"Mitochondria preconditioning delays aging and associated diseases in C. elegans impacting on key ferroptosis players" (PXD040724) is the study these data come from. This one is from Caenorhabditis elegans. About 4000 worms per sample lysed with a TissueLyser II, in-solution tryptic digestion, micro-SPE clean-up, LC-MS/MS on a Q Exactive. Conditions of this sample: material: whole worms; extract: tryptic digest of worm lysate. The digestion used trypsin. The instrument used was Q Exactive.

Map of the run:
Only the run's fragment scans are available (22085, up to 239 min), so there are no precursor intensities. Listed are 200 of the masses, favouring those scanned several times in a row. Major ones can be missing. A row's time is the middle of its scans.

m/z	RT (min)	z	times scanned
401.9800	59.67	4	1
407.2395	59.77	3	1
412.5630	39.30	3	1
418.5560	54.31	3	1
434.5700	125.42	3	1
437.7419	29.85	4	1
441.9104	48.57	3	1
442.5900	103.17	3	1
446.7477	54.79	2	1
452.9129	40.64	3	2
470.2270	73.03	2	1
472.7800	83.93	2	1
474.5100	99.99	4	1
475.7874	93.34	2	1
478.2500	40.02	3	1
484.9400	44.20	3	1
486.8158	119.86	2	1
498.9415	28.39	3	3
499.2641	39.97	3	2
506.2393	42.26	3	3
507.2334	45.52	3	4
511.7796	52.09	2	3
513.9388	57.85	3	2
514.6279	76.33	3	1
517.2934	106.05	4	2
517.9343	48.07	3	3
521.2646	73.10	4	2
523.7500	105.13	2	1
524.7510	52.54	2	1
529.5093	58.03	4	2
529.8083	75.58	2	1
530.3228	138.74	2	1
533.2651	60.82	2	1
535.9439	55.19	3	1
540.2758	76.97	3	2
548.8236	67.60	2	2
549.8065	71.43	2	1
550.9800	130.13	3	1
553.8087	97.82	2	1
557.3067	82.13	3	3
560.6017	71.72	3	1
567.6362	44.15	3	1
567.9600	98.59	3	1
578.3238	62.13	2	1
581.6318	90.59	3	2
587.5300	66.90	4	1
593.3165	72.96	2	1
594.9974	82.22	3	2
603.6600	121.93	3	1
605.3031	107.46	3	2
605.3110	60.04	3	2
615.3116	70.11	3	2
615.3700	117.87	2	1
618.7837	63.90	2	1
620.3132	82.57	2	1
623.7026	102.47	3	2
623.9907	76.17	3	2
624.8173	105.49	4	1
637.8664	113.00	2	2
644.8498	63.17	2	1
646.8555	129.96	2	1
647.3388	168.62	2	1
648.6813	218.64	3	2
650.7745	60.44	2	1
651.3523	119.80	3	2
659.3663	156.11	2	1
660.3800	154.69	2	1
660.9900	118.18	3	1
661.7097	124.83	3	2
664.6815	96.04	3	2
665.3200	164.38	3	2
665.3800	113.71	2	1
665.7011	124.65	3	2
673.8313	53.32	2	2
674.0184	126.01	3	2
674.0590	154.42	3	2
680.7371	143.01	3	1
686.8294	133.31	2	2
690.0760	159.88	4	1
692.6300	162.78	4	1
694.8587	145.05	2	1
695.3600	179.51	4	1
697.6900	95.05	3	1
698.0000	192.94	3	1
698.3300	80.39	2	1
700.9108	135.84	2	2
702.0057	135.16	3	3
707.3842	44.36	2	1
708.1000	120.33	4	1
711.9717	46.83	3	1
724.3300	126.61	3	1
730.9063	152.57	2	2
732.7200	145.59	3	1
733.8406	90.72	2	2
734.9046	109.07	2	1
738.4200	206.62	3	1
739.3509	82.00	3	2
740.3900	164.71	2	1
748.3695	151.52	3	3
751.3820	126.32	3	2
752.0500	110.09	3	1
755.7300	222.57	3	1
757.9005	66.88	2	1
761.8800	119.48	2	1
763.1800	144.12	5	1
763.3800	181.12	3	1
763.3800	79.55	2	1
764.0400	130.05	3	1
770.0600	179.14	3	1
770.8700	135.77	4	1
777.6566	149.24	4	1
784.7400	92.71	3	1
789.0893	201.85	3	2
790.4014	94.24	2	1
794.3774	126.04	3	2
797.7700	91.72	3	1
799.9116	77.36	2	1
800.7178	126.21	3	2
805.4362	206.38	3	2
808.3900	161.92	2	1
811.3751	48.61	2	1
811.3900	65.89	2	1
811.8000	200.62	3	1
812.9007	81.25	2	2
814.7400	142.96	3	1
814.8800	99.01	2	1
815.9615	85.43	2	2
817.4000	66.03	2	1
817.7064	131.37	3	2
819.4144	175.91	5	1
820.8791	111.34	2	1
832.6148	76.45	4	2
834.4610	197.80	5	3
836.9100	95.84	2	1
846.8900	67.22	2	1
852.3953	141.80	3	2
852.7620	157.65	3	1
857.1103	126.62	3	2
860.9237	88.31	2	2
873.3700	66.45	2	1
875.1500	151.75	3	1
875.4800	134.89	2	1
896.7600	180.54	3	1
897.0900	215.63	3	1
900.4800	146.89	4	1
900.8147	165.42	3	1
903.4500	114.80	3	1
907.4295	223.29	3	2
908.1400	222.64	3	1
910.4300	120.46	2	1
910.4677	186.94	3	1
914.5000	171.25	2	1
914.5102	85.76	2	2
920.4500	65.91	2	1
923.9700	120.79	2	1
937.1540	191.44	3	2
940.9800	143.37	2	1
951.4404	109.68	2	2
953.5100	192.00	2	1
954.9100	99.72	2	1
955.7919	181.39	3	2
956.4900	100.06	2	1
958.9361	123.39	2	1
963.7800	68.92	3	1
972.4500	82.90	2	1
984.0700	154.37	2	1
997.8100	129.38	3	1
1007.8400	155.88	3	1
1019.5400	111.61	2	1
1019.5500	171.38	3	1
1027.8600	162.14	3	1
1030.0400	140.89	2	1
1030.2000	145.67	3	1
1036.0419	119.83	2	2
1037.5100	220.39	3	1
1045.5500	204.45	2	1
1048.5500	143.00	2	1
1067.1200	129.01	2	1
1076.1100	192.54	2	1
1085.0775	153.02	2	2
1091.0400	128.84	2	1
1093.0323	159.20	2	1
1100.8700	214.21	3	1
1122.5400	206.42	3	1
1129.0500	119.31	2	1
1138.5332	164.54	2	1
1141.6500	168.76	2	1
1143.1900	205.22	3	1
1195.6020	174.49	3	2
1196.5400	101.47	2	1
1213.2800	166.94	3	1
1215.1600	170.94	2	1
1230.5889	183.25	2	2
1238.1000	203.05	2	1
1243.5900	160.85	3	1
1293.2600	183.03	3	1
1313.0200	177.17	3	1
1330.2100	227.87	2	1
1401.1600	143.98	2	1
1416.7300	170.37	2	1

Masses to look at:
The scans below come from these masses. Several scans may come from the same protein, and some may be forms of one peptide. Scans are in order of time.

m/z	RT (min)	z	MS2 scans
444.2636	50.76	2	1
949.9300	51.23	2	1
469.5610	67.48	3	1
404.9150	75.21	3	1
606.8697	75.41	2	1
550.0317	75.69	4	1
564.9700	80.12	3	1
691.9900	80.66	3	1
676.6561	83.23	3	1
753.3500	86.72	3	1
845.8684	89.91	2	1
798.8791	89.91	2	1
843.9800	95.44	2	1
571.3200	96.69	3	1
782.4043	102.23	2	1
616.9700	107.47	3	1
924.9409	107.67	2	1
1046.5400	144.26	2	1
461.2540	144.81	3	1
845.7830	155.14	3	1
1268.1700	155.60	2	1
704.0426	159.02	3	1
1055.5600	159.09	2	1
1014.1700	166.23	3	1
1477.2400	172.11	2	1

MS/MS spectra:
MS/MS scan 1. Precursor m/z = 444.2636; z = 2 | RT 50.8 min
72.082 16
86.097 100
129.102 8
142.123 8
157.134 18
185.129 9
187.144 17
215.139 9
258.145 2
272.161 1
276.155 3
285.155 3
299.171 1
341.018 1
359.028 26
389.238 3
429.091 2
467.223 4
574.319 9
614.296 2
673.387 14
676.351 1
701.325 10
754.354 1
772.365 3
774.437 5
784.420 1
Peaks accounted for:
  72.082 imm. V
  86.097 imm. L/I
  129.102 y1-H2O
  187.144 a2
  215.139 b2
  258.145 y2-H2O
  276.155 y2
  285.155 VGQ internal
  299.171 GQL internal
  389.238 y3
  574.319 y5
  673.387 y6
  774.437 y7
Putative peptide: LTVGQLEK
Confidence: 0.99
From: Vitellogenin-2 (vit-2, P05690) (or a close relative)

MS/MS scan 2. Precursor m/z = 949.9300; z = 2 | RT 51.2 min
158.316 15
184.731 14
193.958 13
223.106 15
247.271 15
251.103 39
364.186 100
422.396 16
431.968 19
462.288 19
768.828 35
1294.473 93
Peaks accounted for:
  223.106 a2
  251.103 b2
  364.186 b3
  1294.473 y10
Putative peptide: SYLLKNEEC(cam)EAEEER
Confidence: 0.60
Could also be: another sequence or form, probability 0.40
From: Vitellogenin-2 (vit-2, P05690) (or a close relative), if the peptide is right

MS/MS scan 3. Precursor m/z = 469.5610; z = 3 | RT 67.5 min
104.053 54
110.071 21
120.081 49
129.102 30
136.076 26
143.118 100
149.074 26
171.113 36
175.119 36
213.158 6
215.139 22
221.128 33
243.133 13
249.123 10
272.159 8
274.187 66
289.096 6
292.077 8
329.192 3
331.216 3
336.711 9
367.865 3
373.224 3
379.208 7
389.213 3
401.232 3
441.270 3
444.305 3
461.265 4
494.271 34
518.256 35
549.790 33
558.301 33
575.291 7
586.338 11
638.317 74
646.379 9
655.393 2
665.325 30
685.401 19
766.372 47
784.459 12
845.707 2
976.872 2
Peaks accounted for:
  104.053 imm. M
  175.119 y1
  292.077 b2
  331.216 y2
  336.711 y5^2+
  401.232 y6^2+
  444.305 y3
  494.271 y7^2+
  549.790 y8-NH3^2+
  558.301 y8^2+
  638.317 y9^2+
  655.393 y5-NH3
Putative peptide: MC(cam)QWEVEIRR
Confidence: 0.99
From: Vitellogenin-2 (vit-2, P05690) (or a close relative)
Likely co-fragmented peptide: GITFEDVR, 2+, precursor 468.74. Ions: b2 171.113, b3 272.159, y2 274.187, y3 389.213, y4 518.256, y5 665.325, y6 766.372

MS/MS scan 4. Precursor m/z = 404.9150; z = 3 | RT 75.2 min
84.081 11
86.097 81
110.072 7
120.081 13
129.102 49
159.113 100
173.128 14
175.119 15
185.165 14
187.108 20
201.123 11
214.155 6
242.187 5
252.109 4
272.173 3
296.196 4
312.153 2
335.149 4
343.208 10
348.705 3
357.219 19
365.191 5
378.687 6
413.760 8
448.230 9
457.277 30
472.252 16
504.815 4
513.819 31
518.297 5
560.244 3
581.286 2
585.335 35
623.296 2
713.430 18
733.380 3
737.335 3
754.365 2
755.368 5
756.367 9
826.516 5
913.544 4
Peaks accounted for:
  84.081 imm. K-NH3
  86.097 imm. L/I
  159.113 a2
  173.128 IS-CO internal
  175.119 y1
  187.108 b2
  201.123 IS internal
  242.187 LK internal
  272.173 y2
  343.208 y3
  348.705 y6-NH3^2+
  357.219 y6^2+
  413.760 y7^2+
  457.277 y8^2+
  472.252 y4
  504.815 y9-H2O^2+
  513.819 y9^2+
  585.335 y5
  713.430 y6
  826.516 y7
  913.544 y8
Putative peptide: SVISLKLEAPR
Confidence: 0.99
From: Vitellogenin-2 (vit-2, P05690)

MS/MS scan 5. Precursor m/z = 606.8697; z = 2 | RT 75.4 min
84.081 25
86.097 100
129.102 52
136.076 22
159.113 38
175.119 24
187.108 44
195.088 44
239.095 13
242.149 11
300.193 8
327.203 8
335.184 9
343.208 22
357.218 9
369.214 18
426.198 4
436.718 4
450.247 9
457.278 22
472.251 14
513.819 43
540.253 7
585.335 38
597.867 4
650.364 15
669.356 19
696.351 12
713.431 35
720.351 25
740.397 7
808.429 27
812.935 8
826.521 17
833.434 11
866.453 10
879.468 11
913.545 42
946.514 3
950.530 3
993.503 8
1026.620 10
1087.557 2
Same neutral mass as scan 4, in a different charge state and at about the same time. Shared peaks include scan 4's y4, y5, y6, y6^2+, y7, y8, y8^2+ and y9^2+.
Peaks accounted for:
  84.081 imm. K-NH3
  86.097 imm. L/I
  159.113 a2
  175.119 y1
  187.108 b2
  300.193 b3
  343.208 y3
  357.218 y6^2+
  369.214 b4-H2O
  457.278 y8^2+
  472.251 y4
  513.819 y9^2+
  585.335 y5
  597.867 p-H2O^2+
  713.431 y6
  826.521 y7
  913.545 y8
  1026.620 y9
Putative peptide: SVISLKLEAPR
Confidence: 0.99
From: Vitellogenin-2 (vit-2, P05690)
Likely co-fragmented peptide: SMNASASLFGAR, 2+, precursor 606.30. Ions: y4 450.247, y6 650.364, y8 808.429, y9 879.468

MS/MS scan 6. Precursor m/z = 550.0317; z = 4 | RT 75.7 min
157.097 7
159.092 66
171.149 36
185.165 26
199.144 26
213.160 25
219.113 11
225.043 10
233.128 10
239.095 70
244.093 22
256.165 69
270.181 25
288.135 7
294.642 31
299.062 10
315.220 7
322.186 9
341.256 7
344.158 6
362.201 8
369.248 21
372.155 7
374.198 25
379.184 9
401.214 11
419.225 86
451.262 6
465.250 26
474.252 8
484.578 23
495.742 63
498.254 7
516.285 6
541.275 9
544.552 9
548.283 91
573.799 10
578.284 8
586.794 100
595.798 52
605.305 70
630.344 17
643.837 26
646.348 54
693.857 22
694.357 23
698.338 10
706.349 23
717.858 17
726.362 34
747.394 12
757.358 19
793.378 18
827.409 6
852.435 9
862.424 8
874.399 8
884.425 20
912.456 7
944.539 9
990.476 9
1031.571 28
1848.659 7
Peaks accounted for:
  159.092 imm. W
  244.093 b2
  288.135 TW internal
  294.642 y5-NH3^2+
  362.201 y3
  401.214 y4-H2O
  419.225 y4
  495.742 b8^2+
  586.794 b10-H2O^2+
  595.798 b10^2+
  605.305 y5
  693.857 b12-H2O^2+
  694.357 b12-NH3^2+
  706.349 y6
  747.394 PHREVQ internal
  793.378 y7
  862.424 b7
  990.476 b8
Putative peptide: DQPHREVQLSLTSTWGSQK
Confidence: 0.99
From: Vitellogenin-2 (vit-2, P05690) (or a close relative)

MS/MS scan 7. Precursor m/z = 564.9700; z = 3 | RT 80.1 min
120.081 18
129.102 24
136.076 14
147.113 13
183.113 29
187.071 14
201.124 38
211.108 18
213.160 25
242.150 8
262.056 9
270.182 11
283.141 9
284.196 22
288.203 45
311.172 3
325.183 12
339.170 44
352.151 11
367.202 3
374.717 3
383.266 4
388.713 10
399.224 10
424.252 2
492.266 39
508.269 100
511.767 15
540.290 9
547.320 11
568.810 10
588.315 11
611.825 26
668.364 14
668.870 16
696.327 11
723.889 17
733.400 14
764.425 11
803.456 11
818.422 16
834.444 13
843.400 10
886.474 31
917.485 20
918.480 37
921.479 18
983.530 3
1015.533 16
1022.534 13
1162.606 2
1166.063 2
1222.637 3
Peaks accounted for:
  129.102 y1-H2O
  147.113 y1
  201.124 a2
  211.108 b2-H2O
  339.170 b3-H2O
  367.202 y6^2+
  511.767 y9^2+
  547.320 y5
  611.825 y11^2+
  668.364 y12^2+
  668.870 y12^2+ iso1
  723.889 y13-NH3^2+
  733.400 y6
  834.444 y7
  921.479 y8
  1022.534 y9
  1222.637 y11
Putative peptide: EVQLSLTSTWGSQKK as its M+1 isotope
Confidence: 0.99
From: Vitellogenin-2 (vit-2, P05690) (or a close relative)

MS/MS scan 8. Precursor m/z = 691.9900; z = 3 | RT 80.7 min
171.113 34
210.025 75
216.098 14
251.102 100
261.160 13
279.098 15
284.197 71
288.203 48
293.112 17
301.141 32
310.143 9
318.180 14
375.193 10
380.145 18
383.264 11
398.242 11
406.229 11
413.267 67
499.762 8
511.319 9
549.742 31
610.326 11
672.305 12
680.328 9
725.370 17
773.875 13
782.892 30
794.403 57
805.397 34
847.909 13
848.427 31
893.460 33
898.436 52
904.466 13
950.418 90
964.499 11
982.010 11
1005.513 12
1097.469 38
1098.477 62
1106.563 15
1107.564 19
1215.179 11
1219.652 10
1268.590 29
Peaks accounted for:
  251.102 a2
  279.098 b2
  380.145 b3
  610.326 y10^2+
  725.370 y12^2+
  773.875 y13-NH3^2+
  805.397 y6
  847.909 y14^2+
  898.436 y15^2+
  904.466 y7
  950.418 b16^2+
  1005.513 y8
  1106.563 y9
  1107.564 y9 iso1
  1219.652 y10
Putative peptide: DYTMNTELTTVC(cam)DKQVR
Confidence: 0.99
From: Vitellogenin-2 (vit-2, P05690)

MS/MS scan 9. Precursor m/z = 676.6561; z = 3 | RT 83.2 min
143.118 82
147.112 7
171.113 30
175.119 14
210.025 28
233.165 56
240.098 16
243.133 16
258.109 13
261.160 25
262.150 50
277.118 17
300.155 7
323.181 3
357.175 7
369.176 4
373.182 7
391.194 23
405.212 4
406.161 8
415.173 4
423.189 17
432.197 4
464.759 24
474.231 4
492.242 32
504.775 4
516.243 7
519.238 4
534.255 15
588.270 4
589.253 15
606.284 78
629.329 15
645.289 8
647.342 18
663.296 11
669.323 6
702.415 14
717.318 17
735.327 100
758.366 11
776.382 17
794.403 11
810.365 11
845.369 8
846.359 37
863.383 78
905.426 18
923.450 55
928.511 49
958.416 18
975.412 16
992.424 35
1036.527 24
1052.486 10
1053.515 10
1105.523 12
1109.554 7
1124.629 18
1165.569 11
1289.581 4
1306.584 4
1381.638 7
Peaks accounted for:
  175.119 y1
  233.165 a2
  240.098 EQ-H2O internal
  243.133 EL internal
  258.109 EQ internal
  261.160 b2
  262.150 y2
  277.118 FE internal
  373.182 y3-H2O
  391.194 y3
  405.212 FEK internal
  406.161 EFE internal
  423.189 y7-H2O^2+
  432.197 y7^2+
  474.231 y4-H2O
  492.242 y4
  534.255 FEKE internal
  588.270 y5-H2O
  589.253 y5-NH3
  606.284 y5
  629.329 b5-H2O
  647.342 b5
  717.318 y6-H2O
  735.327 y6
  794.403 b6
  845.369 y7-H2O
  846.359 y7-NH3
  863.383 y7
  923.450 b7
  975.412 y8-NH3
  992.424 y8
  1036.527 b8
  1105.523 y9
  1165.569 b9
  1381.638 y11
Putative peptide: IFEKEFELEQENTESR
Confidence: 0.99
From: Vitellogenin-2 (vit-2, P05690) (or a close relative)

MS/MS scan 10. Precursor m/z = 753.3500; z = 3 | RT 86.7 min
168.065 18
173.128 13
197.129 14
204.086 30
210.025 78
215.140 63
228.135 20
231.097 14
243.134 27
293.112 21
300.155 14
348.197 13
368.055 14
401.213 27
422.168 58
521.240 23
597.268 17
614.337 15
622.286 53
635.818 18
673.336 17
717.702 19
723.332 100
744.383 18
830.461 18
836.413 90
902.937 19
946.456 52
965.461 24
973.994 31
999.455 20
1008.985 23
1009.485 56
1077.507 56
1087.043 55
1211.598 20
Peaks accounted for:
  215.140 a2
  231.097 TE internal
  243.134 b2
  422.168 y3
  521.240 y4
  622.286 y5
  723.332 y6
  836.413 y7
  946.456 b8
  965.461 y8
  999.455 y17-NH3^2+
  1077.507 b9
Putative peptide: LEAPRDYTMNTELTTVC(cam)DK as its M+1 isotope
Confidence: 0.70
Could also be: LEAPRDYTMN(deam)TELTTVC(cam)DK, probability 0.30
From: Vitellogenin-2 (vit-2, P05690)

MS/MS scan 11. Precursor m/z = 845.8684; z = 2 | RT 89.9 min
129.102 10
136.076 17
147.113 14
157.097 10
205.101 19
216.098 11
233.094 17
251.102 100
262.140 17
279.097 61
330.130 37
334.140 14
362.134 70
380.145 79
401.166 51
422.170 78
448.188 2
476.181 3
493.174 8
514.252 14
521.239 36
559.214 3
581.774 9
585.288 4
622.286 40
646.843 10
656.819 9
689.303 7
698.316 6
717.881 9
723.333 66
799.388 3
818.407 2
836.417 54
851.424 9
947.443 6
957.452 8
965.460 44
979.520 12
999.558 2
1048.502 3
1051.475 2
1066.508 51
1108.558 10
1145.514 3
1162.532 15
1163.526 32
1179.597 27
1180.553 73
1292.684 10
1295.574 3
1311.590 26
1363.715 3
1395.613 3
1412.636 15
Against scan 8, this peptide measures about 383.23 Da lighter. Shared peaks include that scan's b2 and b3. Shifted by that mass: that scan's y6 to 422.170 (y3 here), y7 to 521.239 (y4 here), y8 to 622.286 (y5 here), y9 to 723.333 (y6 here), y10 to 836.417 (y7 here).
Peaks accounted for:
  129.102 y1-H2O
  136.076 imm. Y
  147.113 y1
  205.101 TM-CO internal
  216.098 NT internal
  233.094 TM internal
  251.102 a2
  262.140 y2
  279.097 b2
  362.134 b3-H2O
  380.145 b3
  422.170 y3
  448.188 TMNT internal
  476.181 MNTE internal
  493.174 b4-H2O
  521.239 y4
  581.774 y10-H2O^2+
  622.286 y5
  698.316 y12-NH3^2+
  723.333 y6
  818.407 y7-H2O
  836.417 y7
  947.443 y8-H2O
  965.460 y8
  1048.502 y9-H2O
  1066.508 y9
  1162.532 y10-H2O
  1163.526 y10-NH3
  1180.553 y10
  1311.590 y11
  1395.613 y12-NH3
  1412.636 y12
Putative peptide: DYTMNTELTTVC(cam)DK
Confidence: 0.99
From: Vitellogenin-2 (vit-2, P05690)

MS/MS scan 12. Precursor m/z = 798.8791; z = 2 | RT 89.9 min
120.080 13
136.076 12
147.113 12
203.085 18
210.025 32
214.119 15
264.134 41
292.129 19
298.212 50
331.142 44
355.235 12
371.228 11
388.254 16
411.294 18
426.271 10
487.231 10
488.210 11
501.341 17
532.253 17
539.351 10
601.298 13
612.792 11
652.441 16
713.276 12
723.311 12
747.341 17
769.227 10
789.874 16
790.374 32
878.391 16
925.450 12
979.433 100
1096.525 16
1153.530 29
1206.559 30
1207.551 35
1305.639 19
Peaks accounted for:
  136.076 imm. Y
  214.119 VN internal
  264.134 a2
  292.129 b2
  487.231 b4-H2O
  488.210 b4-NH3
  532.253 y4
  601.298 b5-NH3
  747.341 y6
  789.874 p-H2O^2+
  790.374 p-NH3^2+
  878.391 y7
  979.433 y8
  1206.559 y10
  1305.639 y11
Putative peptide: QYVNITMQSPMER
Confidence: 0.99
From: Vitellogenin-2 (vit-2, P05690)

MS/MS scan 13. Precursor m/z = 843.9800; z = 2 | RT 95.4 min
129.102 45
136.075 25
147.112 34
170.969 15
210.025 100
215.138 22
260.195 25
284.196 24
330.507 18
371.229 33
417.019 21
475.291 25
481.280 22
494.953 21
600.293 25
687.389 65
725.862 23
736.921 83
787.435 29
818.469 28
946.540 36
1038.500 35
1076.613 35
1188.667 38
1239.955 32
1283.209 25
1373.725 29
Peaks accounted for:
  129.102 y1-H2O
  147.112 y1
  215.138 b2
  260.195 y2
  371.229 b4
  475.291 y4
  481.280 b5-H2O
  687.389 y12^2+
  736.921 y13^2+
  787.435 y14^2+
  818.469 y7
  946.540 y8
  1188.667 y10
Putative peptide: LTVGQLEKTELSQIK
Confidence: 0.90
From: Vitellogenin-2 (vit-2, P05690) (or a close relative)

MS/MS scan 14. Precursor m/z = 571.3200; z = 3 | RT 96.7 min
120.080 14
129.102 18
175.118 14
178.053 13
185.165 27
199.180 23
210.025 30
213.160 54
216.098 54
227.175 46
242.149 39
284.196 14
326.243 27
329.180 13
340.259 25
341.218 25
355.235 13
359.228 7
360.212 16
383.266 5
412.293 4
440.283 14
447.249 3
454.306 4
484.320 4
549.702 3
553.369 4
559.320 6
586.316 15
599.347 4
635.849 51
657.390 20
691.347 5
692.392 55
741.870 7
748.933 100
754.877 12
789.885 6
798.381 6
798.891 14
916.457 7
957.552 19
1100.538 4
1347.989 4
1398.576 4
Peaks accounted for:
  175.118 y1
  216.098 b2
  326.243 LLV internal
  329.180 b3
  355.235 QLL internal
  559.320 y5
  586.316 y10^2+
  635.849 y11^2+
  692.392 y12^2+
  748.933 y13^2+
  916.457 y8
Putative peptide: SQLLVVRPEMPSSLR
Confidence: 0.99
From: Vitellogenin-2 (vit-2, P05690) (or a close relative)

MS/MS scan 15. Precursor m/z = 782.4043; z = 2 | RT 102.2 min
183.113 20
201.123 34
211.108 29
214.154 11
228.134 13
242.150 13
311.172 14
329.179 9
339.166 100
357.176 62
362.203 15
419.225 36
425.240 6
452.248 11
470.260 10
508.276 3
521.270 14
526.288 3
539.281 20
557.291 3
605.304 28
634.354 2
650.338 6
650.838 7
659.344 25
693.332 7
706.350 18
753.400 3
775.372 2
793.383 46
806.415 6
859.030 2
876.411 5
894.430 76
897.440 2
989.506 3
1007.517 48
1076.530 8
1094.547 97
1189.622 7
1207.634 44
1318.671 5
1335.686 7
Compared with scan 6, this peptide measures about 633.30 Da lighter. Recurring here: scan 6's y3, y4, y5, y6 and y7. Shifted by that mass: that scan's b8 to 357.176 (b3 here).
Peaks accounted for:
  201.123 a2
  211.108 b2-H2O
  214.154 QL-CO internal
  228.134 VQ internal
  242.150 QL internal
  329.179 a3
  339.166 b3-H2O
  357.176 b3
  362.203 y3
  419.225 y4
  452.248 b4-H2O
  470.260 b4
  539.281 b5-H2O
  557.291 b5
  605.304 y5
  659.344 y12-H2O^2+
  706.350 y6
  775.372 y7-H2O
  793.383 y7
  894.430 y8
  989.506 y9-H2O
  1007.517 y9
  1076.530 y10-H2O
  1094.547 y10
  1189.622 y11-H2O
  1207.634 y11
  1318.671 y12-NH3
  1335.686 y12
Putative peptide: EVQLSLTSTWGSQK
Confidence: 0.99
From: Vitellogenin-2 (vit-2, P05690) (or a close relative)

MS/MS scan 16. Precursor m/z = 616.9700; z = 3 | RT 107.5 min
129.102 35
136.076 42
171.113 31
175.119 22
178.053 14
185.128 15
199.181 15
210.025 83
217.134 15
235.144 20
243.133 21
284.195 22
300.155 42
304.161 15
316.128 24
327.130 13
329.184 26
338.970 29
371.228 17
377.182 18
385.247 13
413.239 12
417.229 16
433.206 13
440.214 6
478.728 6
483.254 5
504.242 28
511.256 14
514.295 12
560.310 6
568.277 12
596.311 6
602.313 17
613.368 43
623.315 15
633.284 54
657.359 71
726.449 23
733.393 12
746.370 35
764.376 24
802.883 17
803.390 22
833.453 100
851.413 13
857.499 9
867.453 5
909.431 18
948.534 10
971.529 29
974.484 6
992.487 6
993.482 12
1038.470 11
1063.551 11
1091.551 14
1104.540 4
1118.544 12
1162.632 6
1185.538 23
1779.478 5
Peaks accounted for:
  136.076 imm. Y
  175.119 y1
  217.134 a2
  304.161 y2
  433.206 y3
  504.242 y4
  568.277 KFEY internal
  633.284 y5
  746.370 y6
  802.883 y13^2+
  803.390 y13^2+ iso1
  851.413 y14^2+
  909.431 y7
  1038.470 y8
  1185.538 y9
Putative peptide: FPGFSKFEYIEAEER
Confidence: 0.90
From: Vitellogenin-2 (vit-2, P05690) (or a close relative)

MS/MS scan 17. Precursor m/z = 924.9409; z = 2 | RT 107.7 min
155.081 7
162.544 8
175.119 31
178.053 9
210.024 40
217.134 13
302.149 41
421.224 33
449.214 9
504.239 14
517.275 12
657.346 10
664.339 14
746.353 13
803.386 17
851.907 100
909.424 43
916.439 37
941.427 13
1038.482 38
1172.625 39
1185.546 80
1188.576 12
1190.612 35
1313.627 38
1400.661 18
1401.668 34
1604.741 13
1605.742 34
Same neutral mass as scan 16, at another charge and at about the same time. Recurring here: that scan's y1, y4, y6, y7, y8 and y9.
Peaks accounted for:
  155.081 PG internal
  175.119 y1
  217.134 a2
  302.149 b3
  449.214 b4
  504.239 y4
  517.275 PGFSK internal
  664.339 b6
  746.353 y6
  909.424 y7
  916.439 p-NH3^2+
  1038.482 y8
  1185.546 y9
  1313.627 y10
  1400.661 y11
  1604.741 y13
Putative peptide: FPGFSKFEYIEAEER
Confidence: 0.99
From: Vitellogenin-2 (vit-2, P05690) (or a close relative)

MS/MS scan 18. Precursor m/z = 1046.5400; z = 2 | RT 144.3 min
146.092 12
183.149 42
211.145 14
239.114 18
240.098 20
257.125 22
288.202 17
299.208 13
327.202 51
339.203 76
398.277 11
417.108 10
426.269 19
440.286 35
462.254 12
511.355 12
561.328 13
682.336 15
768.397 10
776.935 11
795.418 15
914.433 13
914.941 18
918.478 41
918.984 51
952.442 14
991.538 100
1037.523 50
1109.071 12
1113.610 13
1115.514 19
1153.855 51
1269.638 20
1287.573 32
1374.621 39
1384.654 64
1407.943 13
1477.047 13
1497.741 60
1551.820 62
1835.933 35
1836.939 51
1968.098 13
Peaks accounted for:
  239.114 b2-H2O
  240.098 b2-NH3
  257.125 b2
  339.203 QPL internal
  462.254 y4
  561.328 y5
  682.336 PLQLDD internal
  795.418 y7
  918.478 y16^2+
  918.984 y16^2+ iso1
  991.538 y9
  1037.523 p-H2O^2+
  1269.638 y11
  1384.654 b12
  1497.741 y13
  1835.933 y16
  1836.939 y16 iso1
Putative peptide: QQPLQLDDYPVSFVESVK
Confidence: 0.90
From: Vitellogenin-2 (vit-2, P05690)

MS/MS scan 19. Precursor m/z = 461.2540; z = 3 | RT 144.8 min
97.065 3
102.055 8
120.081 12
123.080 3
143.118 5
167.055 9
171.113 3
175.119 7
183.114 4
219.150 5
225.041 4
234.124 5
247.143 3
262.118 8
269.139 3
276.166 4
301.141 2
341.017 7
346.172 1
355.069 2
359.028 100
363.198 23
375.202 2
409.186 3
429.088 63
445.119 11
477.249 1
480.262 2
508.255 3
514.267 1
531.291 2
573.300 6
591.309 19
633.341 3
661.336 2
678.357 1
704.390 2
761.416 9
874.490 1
Peaks accounted for:
  102.055 imm. E
  120.081 imm. F
  175.119 y1
  219.150 a2
  247.143 b2
  276.166 y2
  346.172 y3-NH3
  363.198 y3
  375.202 NFL internal
  409.186 FNF internal
  480.262 a4
  508.255 b4
  573.300 y5-H2O
  591.309 y5
  661.336 b6-NH3
  678.357 b6
  704.390 y6
  761.416 y7
  874.490 y8
Putative peptide: VFNFLGLEVSTR
Confidence: 0.99
From: Vitellogenin-2 (vit-2, P05690) (or a close relative)

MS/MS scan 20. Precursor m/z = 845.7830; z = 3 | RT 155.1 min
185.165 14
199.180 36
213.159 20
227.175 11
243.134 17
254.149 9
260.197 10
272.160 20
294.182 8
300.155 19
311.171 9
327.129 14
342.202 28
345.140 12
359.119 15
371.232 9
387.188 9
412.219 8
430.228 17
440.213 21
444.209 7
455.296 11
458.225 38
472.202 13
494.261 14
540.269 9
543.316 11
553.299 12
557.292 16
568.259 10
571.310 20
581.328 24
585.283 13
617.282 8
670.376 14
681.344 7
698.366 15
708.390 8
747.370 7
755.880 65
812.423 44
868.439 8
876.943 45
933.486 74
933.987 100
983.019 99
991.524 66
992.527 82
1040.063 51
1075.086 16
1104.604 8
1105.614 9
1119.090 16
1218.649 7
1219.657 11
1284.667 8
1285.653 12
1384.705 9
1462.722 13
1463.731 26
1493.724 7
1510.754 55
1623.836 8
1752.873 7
Peaks accounted for:
  185.165 IV-CO internal
  213.159 IV internal
  243.134 IE internal
  260.197 y2
  272.160 a3
  300.155 b3
  345.140 GESA internal
  371.232 SAIV internal
  387.188 b4
  430.228 a5
  440.213 b5-H2O
  458.225 b5
  543.316 a6
  553.299 b6-H2O
  571.310 b6
  581.328 y5
  670.376 b7
  747.370 y13-NH3^2+
  755.880 y13^2+
  812.423 y14^2+
  876.943 y15^2+
  933.486 y16^2+
  933.987 y16^2+ iso1
  983.019 y17^2+
  1075.086 y19^2+
  1284.667 y11
  1493.724 y13-NH3
  1510.754 y13
  1623.836 y14
  1752.873 y15
Putative peptide: LGESAIVIELPEGEVRFDGYTIK
Confidence: 0.98
From: Vitellogenin-2 (vit-2, P05690)
Likely co-fragmented peptide: LIDENLPWTIAEFK, 2+, precursor 844.95. Ions: b2 227.175, y2 294.182, b3 342.202, y4 494.261, b5 585.283, y6 708.390, y8 991.524, y9 1104.604, y10 1218.649, y12 1462.722

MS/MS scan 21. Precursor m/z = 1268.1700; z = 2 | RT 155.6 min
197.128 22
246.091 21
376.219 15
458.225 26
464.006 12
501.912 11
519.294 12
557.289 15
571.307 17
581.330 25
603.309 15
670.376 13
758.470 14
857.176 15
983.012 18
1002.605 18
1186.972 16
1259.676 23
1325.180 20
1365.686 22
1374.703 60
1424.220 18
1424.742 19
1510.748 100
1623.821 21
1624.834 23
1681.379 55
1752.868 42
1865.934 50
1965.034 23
Same neutral mass as scan 20, in a different charge state and at about the same time. The peaks in common include that scan's b5, b6, b7, y5, y13, y14, y15 and y17^2+.
Peaks accounted for:
  458.225 b5
  571.307 b6
  581.330 y5
  670.376 b7
  983.012 y17^2+
  1259.676 p-NH3^2+
  1510.748 y13
  1623.821 y14
  1624.834 y14 iso1
  1752.868 y15
  1865.934 y16
  1965.034 y17
Putative peptide: LGESAIVIELPEGEVRFDGYTIK
Confidence: 0.90
From: Vitellogenin-2 (vit-2, P05690)

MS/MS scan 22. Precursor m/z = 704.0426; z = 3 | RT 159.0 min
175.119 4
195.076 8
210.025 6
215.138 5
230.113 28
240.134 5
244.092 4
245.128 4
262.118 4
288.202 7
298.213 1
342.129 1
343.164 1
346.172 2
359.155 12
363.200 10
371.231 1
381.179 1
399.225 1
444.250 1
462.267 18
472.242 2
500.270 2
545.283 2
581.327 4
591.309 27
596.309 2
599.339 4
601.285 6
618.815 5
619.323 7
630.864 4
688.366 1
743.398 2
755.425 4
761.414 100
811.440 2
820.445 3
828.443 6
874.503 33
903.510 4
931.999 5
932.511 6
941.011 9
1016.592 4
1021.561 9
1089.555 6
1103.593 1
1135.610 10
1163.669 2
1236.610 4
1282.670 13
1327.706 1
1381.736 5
Relative to scan 19, the neutral mass is about 728.37 Da heavier. The peaks in common include that scan's y1, y3, y5, y7 and y8. Moved by the same mass: that scan's b4 to 1236.610 (b10 here).
Peaks accounted for:
  175.119 y1
  230.113 b2
  262.118 FN internal
  342.129 b3-NH3
  346.172 y3-NH3
  359.155 b3
  363.200 y3
  371.231 IEK internal
  399.225 GLEV internal
  444.250 y4-H2O
  462.267 y4
  472.242 b4
  500.270 EIEK internal
  545.283 b9^2+
  591.309 y5
  601.285 b5
  618.815 b10^2+
  743.398 y7-H2O
  755.425 y13^2+
  761.414 y7
  811.440 y14-NH3^2+
  828.443 b7
  874.503 y8
  931.999 y16-H2O^2+
  941.011 y16^2+
  1021.561 y9
  1089.555 b9
  1135.610 y10
  1236.610 b10
  1282.670 y11
  1381.736 y12
Putative peptide: TQEIEKVFNFLGLEVSTR
Confidence: 0.99
From: Vitellogenin-2 (vit-2, P05690) (or a close relative)

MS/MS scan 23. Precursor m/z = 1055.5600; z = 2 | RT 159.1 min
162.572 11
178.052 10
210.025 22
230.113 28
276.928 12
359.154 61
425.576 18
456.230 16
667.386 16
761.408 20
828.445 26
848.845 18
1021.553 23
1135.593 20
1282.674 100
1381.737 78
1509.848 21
Same neutral mass as scan 22, at another charge and at about the same time. Shared peaks include scan 22's b2, b3, b7, y7, y9, y10, y11 and y12.
Peaks accounted for:
  230.113 b2
  359.154 b3
  761.408 y7
  828.445 b7
  1021.553 y9
  1135.593 y10
  1282.674 y11
  1381.737 y12
  1509.848 y13
Putative peptide: TQEIEKVFNFLGLEVSTR
Confidence: 0.90
From: Vitellogenin-2 (vit-2, P05690) (or a close relative)

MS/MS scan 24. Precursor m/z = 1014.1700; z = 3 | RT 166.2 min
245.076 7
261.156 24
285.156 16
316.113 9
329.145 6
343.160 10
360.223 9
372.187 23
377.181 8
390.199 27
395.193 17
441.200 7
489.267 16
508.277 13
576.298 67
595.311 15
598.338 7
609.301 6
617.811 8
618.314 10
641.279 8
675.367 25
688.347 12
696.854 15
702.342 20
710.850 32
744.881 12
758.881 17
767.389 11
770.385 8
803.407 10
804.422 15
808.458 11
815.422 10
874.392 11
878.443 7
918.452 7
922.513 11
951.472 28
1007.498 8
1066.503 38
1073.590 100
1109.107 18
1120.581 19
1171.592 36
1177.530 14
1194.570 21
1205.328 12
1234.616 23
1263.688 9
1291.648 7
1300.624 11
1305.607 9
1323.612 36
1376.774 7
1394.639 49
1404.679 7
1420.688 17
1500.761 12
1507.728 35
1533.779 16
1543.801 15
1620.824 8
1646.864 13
Peaks accounted for:
  261.156 y2
  285.156 b3
  329.145 AEQ internal
  343.160 VEN internal
  372.187 y3-H2O
  390.199 y3
  489.267 y4
  576.298 y5
  609.301 b11-NH3^2+
  617.811 b11^2+
  618.314 b11^2+ iso1
  675.367 y6
  702.342 b12-NH3^2+
  710.850 b12^2+
  758.881 b13-NH3^2+
  767.389 b13^2+
  815.422 b14-NH3^2+
  878.443 b8
  951.472 y8
  1066.503 y9
  1120.581 b10
  1177.530 y10-NH3
  1194.570 y10
  1234.616 b11
  1305.607 y11-H2O
  1323.612 y11
  1394.639 y12
  1420.688 b12
  1507.728 y13
  1533.779 b13
  1620.824 y14
  1646.864 b14
Putative peptide: GNILNQHTLENWLLAEQDFEVSVENK
Confidence: 0.99
From: Vitellogenin-2 (vit-2, P05690) (or a close relative)

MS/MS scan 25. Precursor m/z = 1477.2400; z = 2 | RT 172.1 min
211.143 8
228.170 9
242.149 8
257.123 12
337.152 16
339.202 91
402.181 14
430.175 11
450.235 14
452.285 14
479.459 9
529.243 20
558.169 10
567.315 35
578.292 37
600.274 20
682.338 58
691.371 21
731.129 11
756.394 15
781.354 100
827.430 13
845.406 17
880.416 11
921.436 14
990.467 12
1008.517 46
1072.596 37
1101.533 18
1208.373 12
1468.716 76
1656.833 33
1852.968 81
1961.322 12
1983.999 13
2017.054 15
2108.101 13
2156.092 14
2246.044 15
Compared with scan 18, the neutral mass is about 861.40 Da heavier. The peaks in common include that scan's b2. Shifted by that mass: that scan's y7 to 1656.833 (y15 here), y9 to 1852.968 (y17 here).
Peaks accounted for:
  211.143 PL internal
  228.170 VK internal
  242.149 LQ internal
  257.123 b2
  337.152 b3-NH3
  339.202 QPL internal
  402.181 AC(cam)VA internal
  430.175 PTAC(cam) internal
  450.235 b4-NH3
  452.285 PLQL internal
  529.243 PTAC(cam)V internal
  567.315 PLQLD internal
  578.292 b5-NH3
  682.338 PLQLDD internal
  691.371 b6-NH3
  781.354 y7
  880.416 y8
  921.436 b8-NH3
  1008.517 y9
  1101.533 b9
  1468.716 p-NH3^2+
  1656.833 y15
  1852.968 y17
  2156.092 b19-NH3
  2246.044 y20
Putative peptide: QQPLQLDDYPVSFVESVKVPTAC(cam)VAY
Confidence: 0.90
From: Vitellogenin-2 (vit-2, P05690)

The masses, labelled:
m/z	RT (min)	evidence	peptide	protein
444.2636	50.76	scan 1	LTVGQLEK	vit-2 (or a close relative)
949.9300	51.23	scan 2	SYLLKNEEC(cam)EAEEER (uncertain)	vit-2 (or a close relative), if the peptide is right
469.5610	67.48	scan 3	MC(cam)QWEVEIRR	vit-2 (or a close relative)
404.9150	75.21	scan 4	SVISLKLEAPR	vit-2
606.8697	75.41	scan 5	SVISLKLEAPR	vit-2
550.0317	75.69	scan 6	DQPHREVQLSLTSTWGSQK	vit-2 (or a close relative)
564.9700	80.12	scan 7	EVQLSLTSTWGSQKK as its M+1 isotope	vit-2 (or a close relative)
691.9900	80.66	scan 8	DYTMNTELTTVC(cam)DKQVR	vit-2
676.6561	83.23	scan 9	IFEKEFELEQENTESR	vit-2 (or a close relative)
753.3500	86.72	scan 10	LEAPRDYTMNTELTTVC(cam)DK as its M+1 isotope (uncertain)	vit-2
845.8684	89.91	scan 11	DYTMNTELTTVC(cam)DK	vit-2
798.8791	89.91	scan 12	QYVNITMQSPMER	vit-2
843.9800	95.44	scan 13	LTVGQLEKTELSQIK	vit-2 (or a close relative)
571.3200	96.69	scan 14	SQLLVVRPEMPSSLR	vit-2 (or a close relative)
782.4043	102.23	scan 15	EVQLSLTSTWGSQK	vit-2 (or a close relative)
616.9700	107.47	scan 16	FPGFSKFEYIEAEER	vit-2 (or a close relative)
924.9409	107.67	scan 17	FPGFSKFEYIEAEER	vit-2 (or a close relative)
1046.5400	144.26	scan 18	QQPLQLDDYPVSFVESVK	vit-2
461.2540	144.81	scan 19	VFNFLGLEVSTR	vit-2 (or a close relative)
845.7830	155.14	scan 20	LGESAIVIELPEGEVRFDGYTIK	vit-2
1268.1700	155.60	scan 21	LGESAIVIELPEGEVRFDGYTIK	vit-2
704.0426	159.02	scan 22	TQEIEKVFNFLGLEVSTR	vit-2 (or a close relative)
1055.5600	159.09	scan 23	TQEIEKVFNFLGLEVSTR	vit-2 (or a close relative)
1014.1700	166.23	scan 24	GNILNQHTLENWLLAEQDFEVSVENK	vit-2 (or a close relative)
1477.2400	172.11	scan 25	QQPLQLDDYPVSFVESVKVPTAC(cam)VAY	vit-2

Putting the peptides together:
- Scans 1, 3, 4, 5, 6, 7, 8, 9, 10, 11, 12, 13, 14, 15, 16, 17, 18, 19, 20, 21, 22, 23, 24 and 25: 20 peptides of Vitellogenin-2 (vit-2, P05690). These scans cover residues 948-962, 973-1016, 1026-1040, 1044-1059, 1078-1115, 1129-1143, 1147-1166, 1265-1277, 1402-1424 and 1588-1613 of its 1613 residues. 12 of the peptides could also come from a close relative. Scan 2 may belong here too.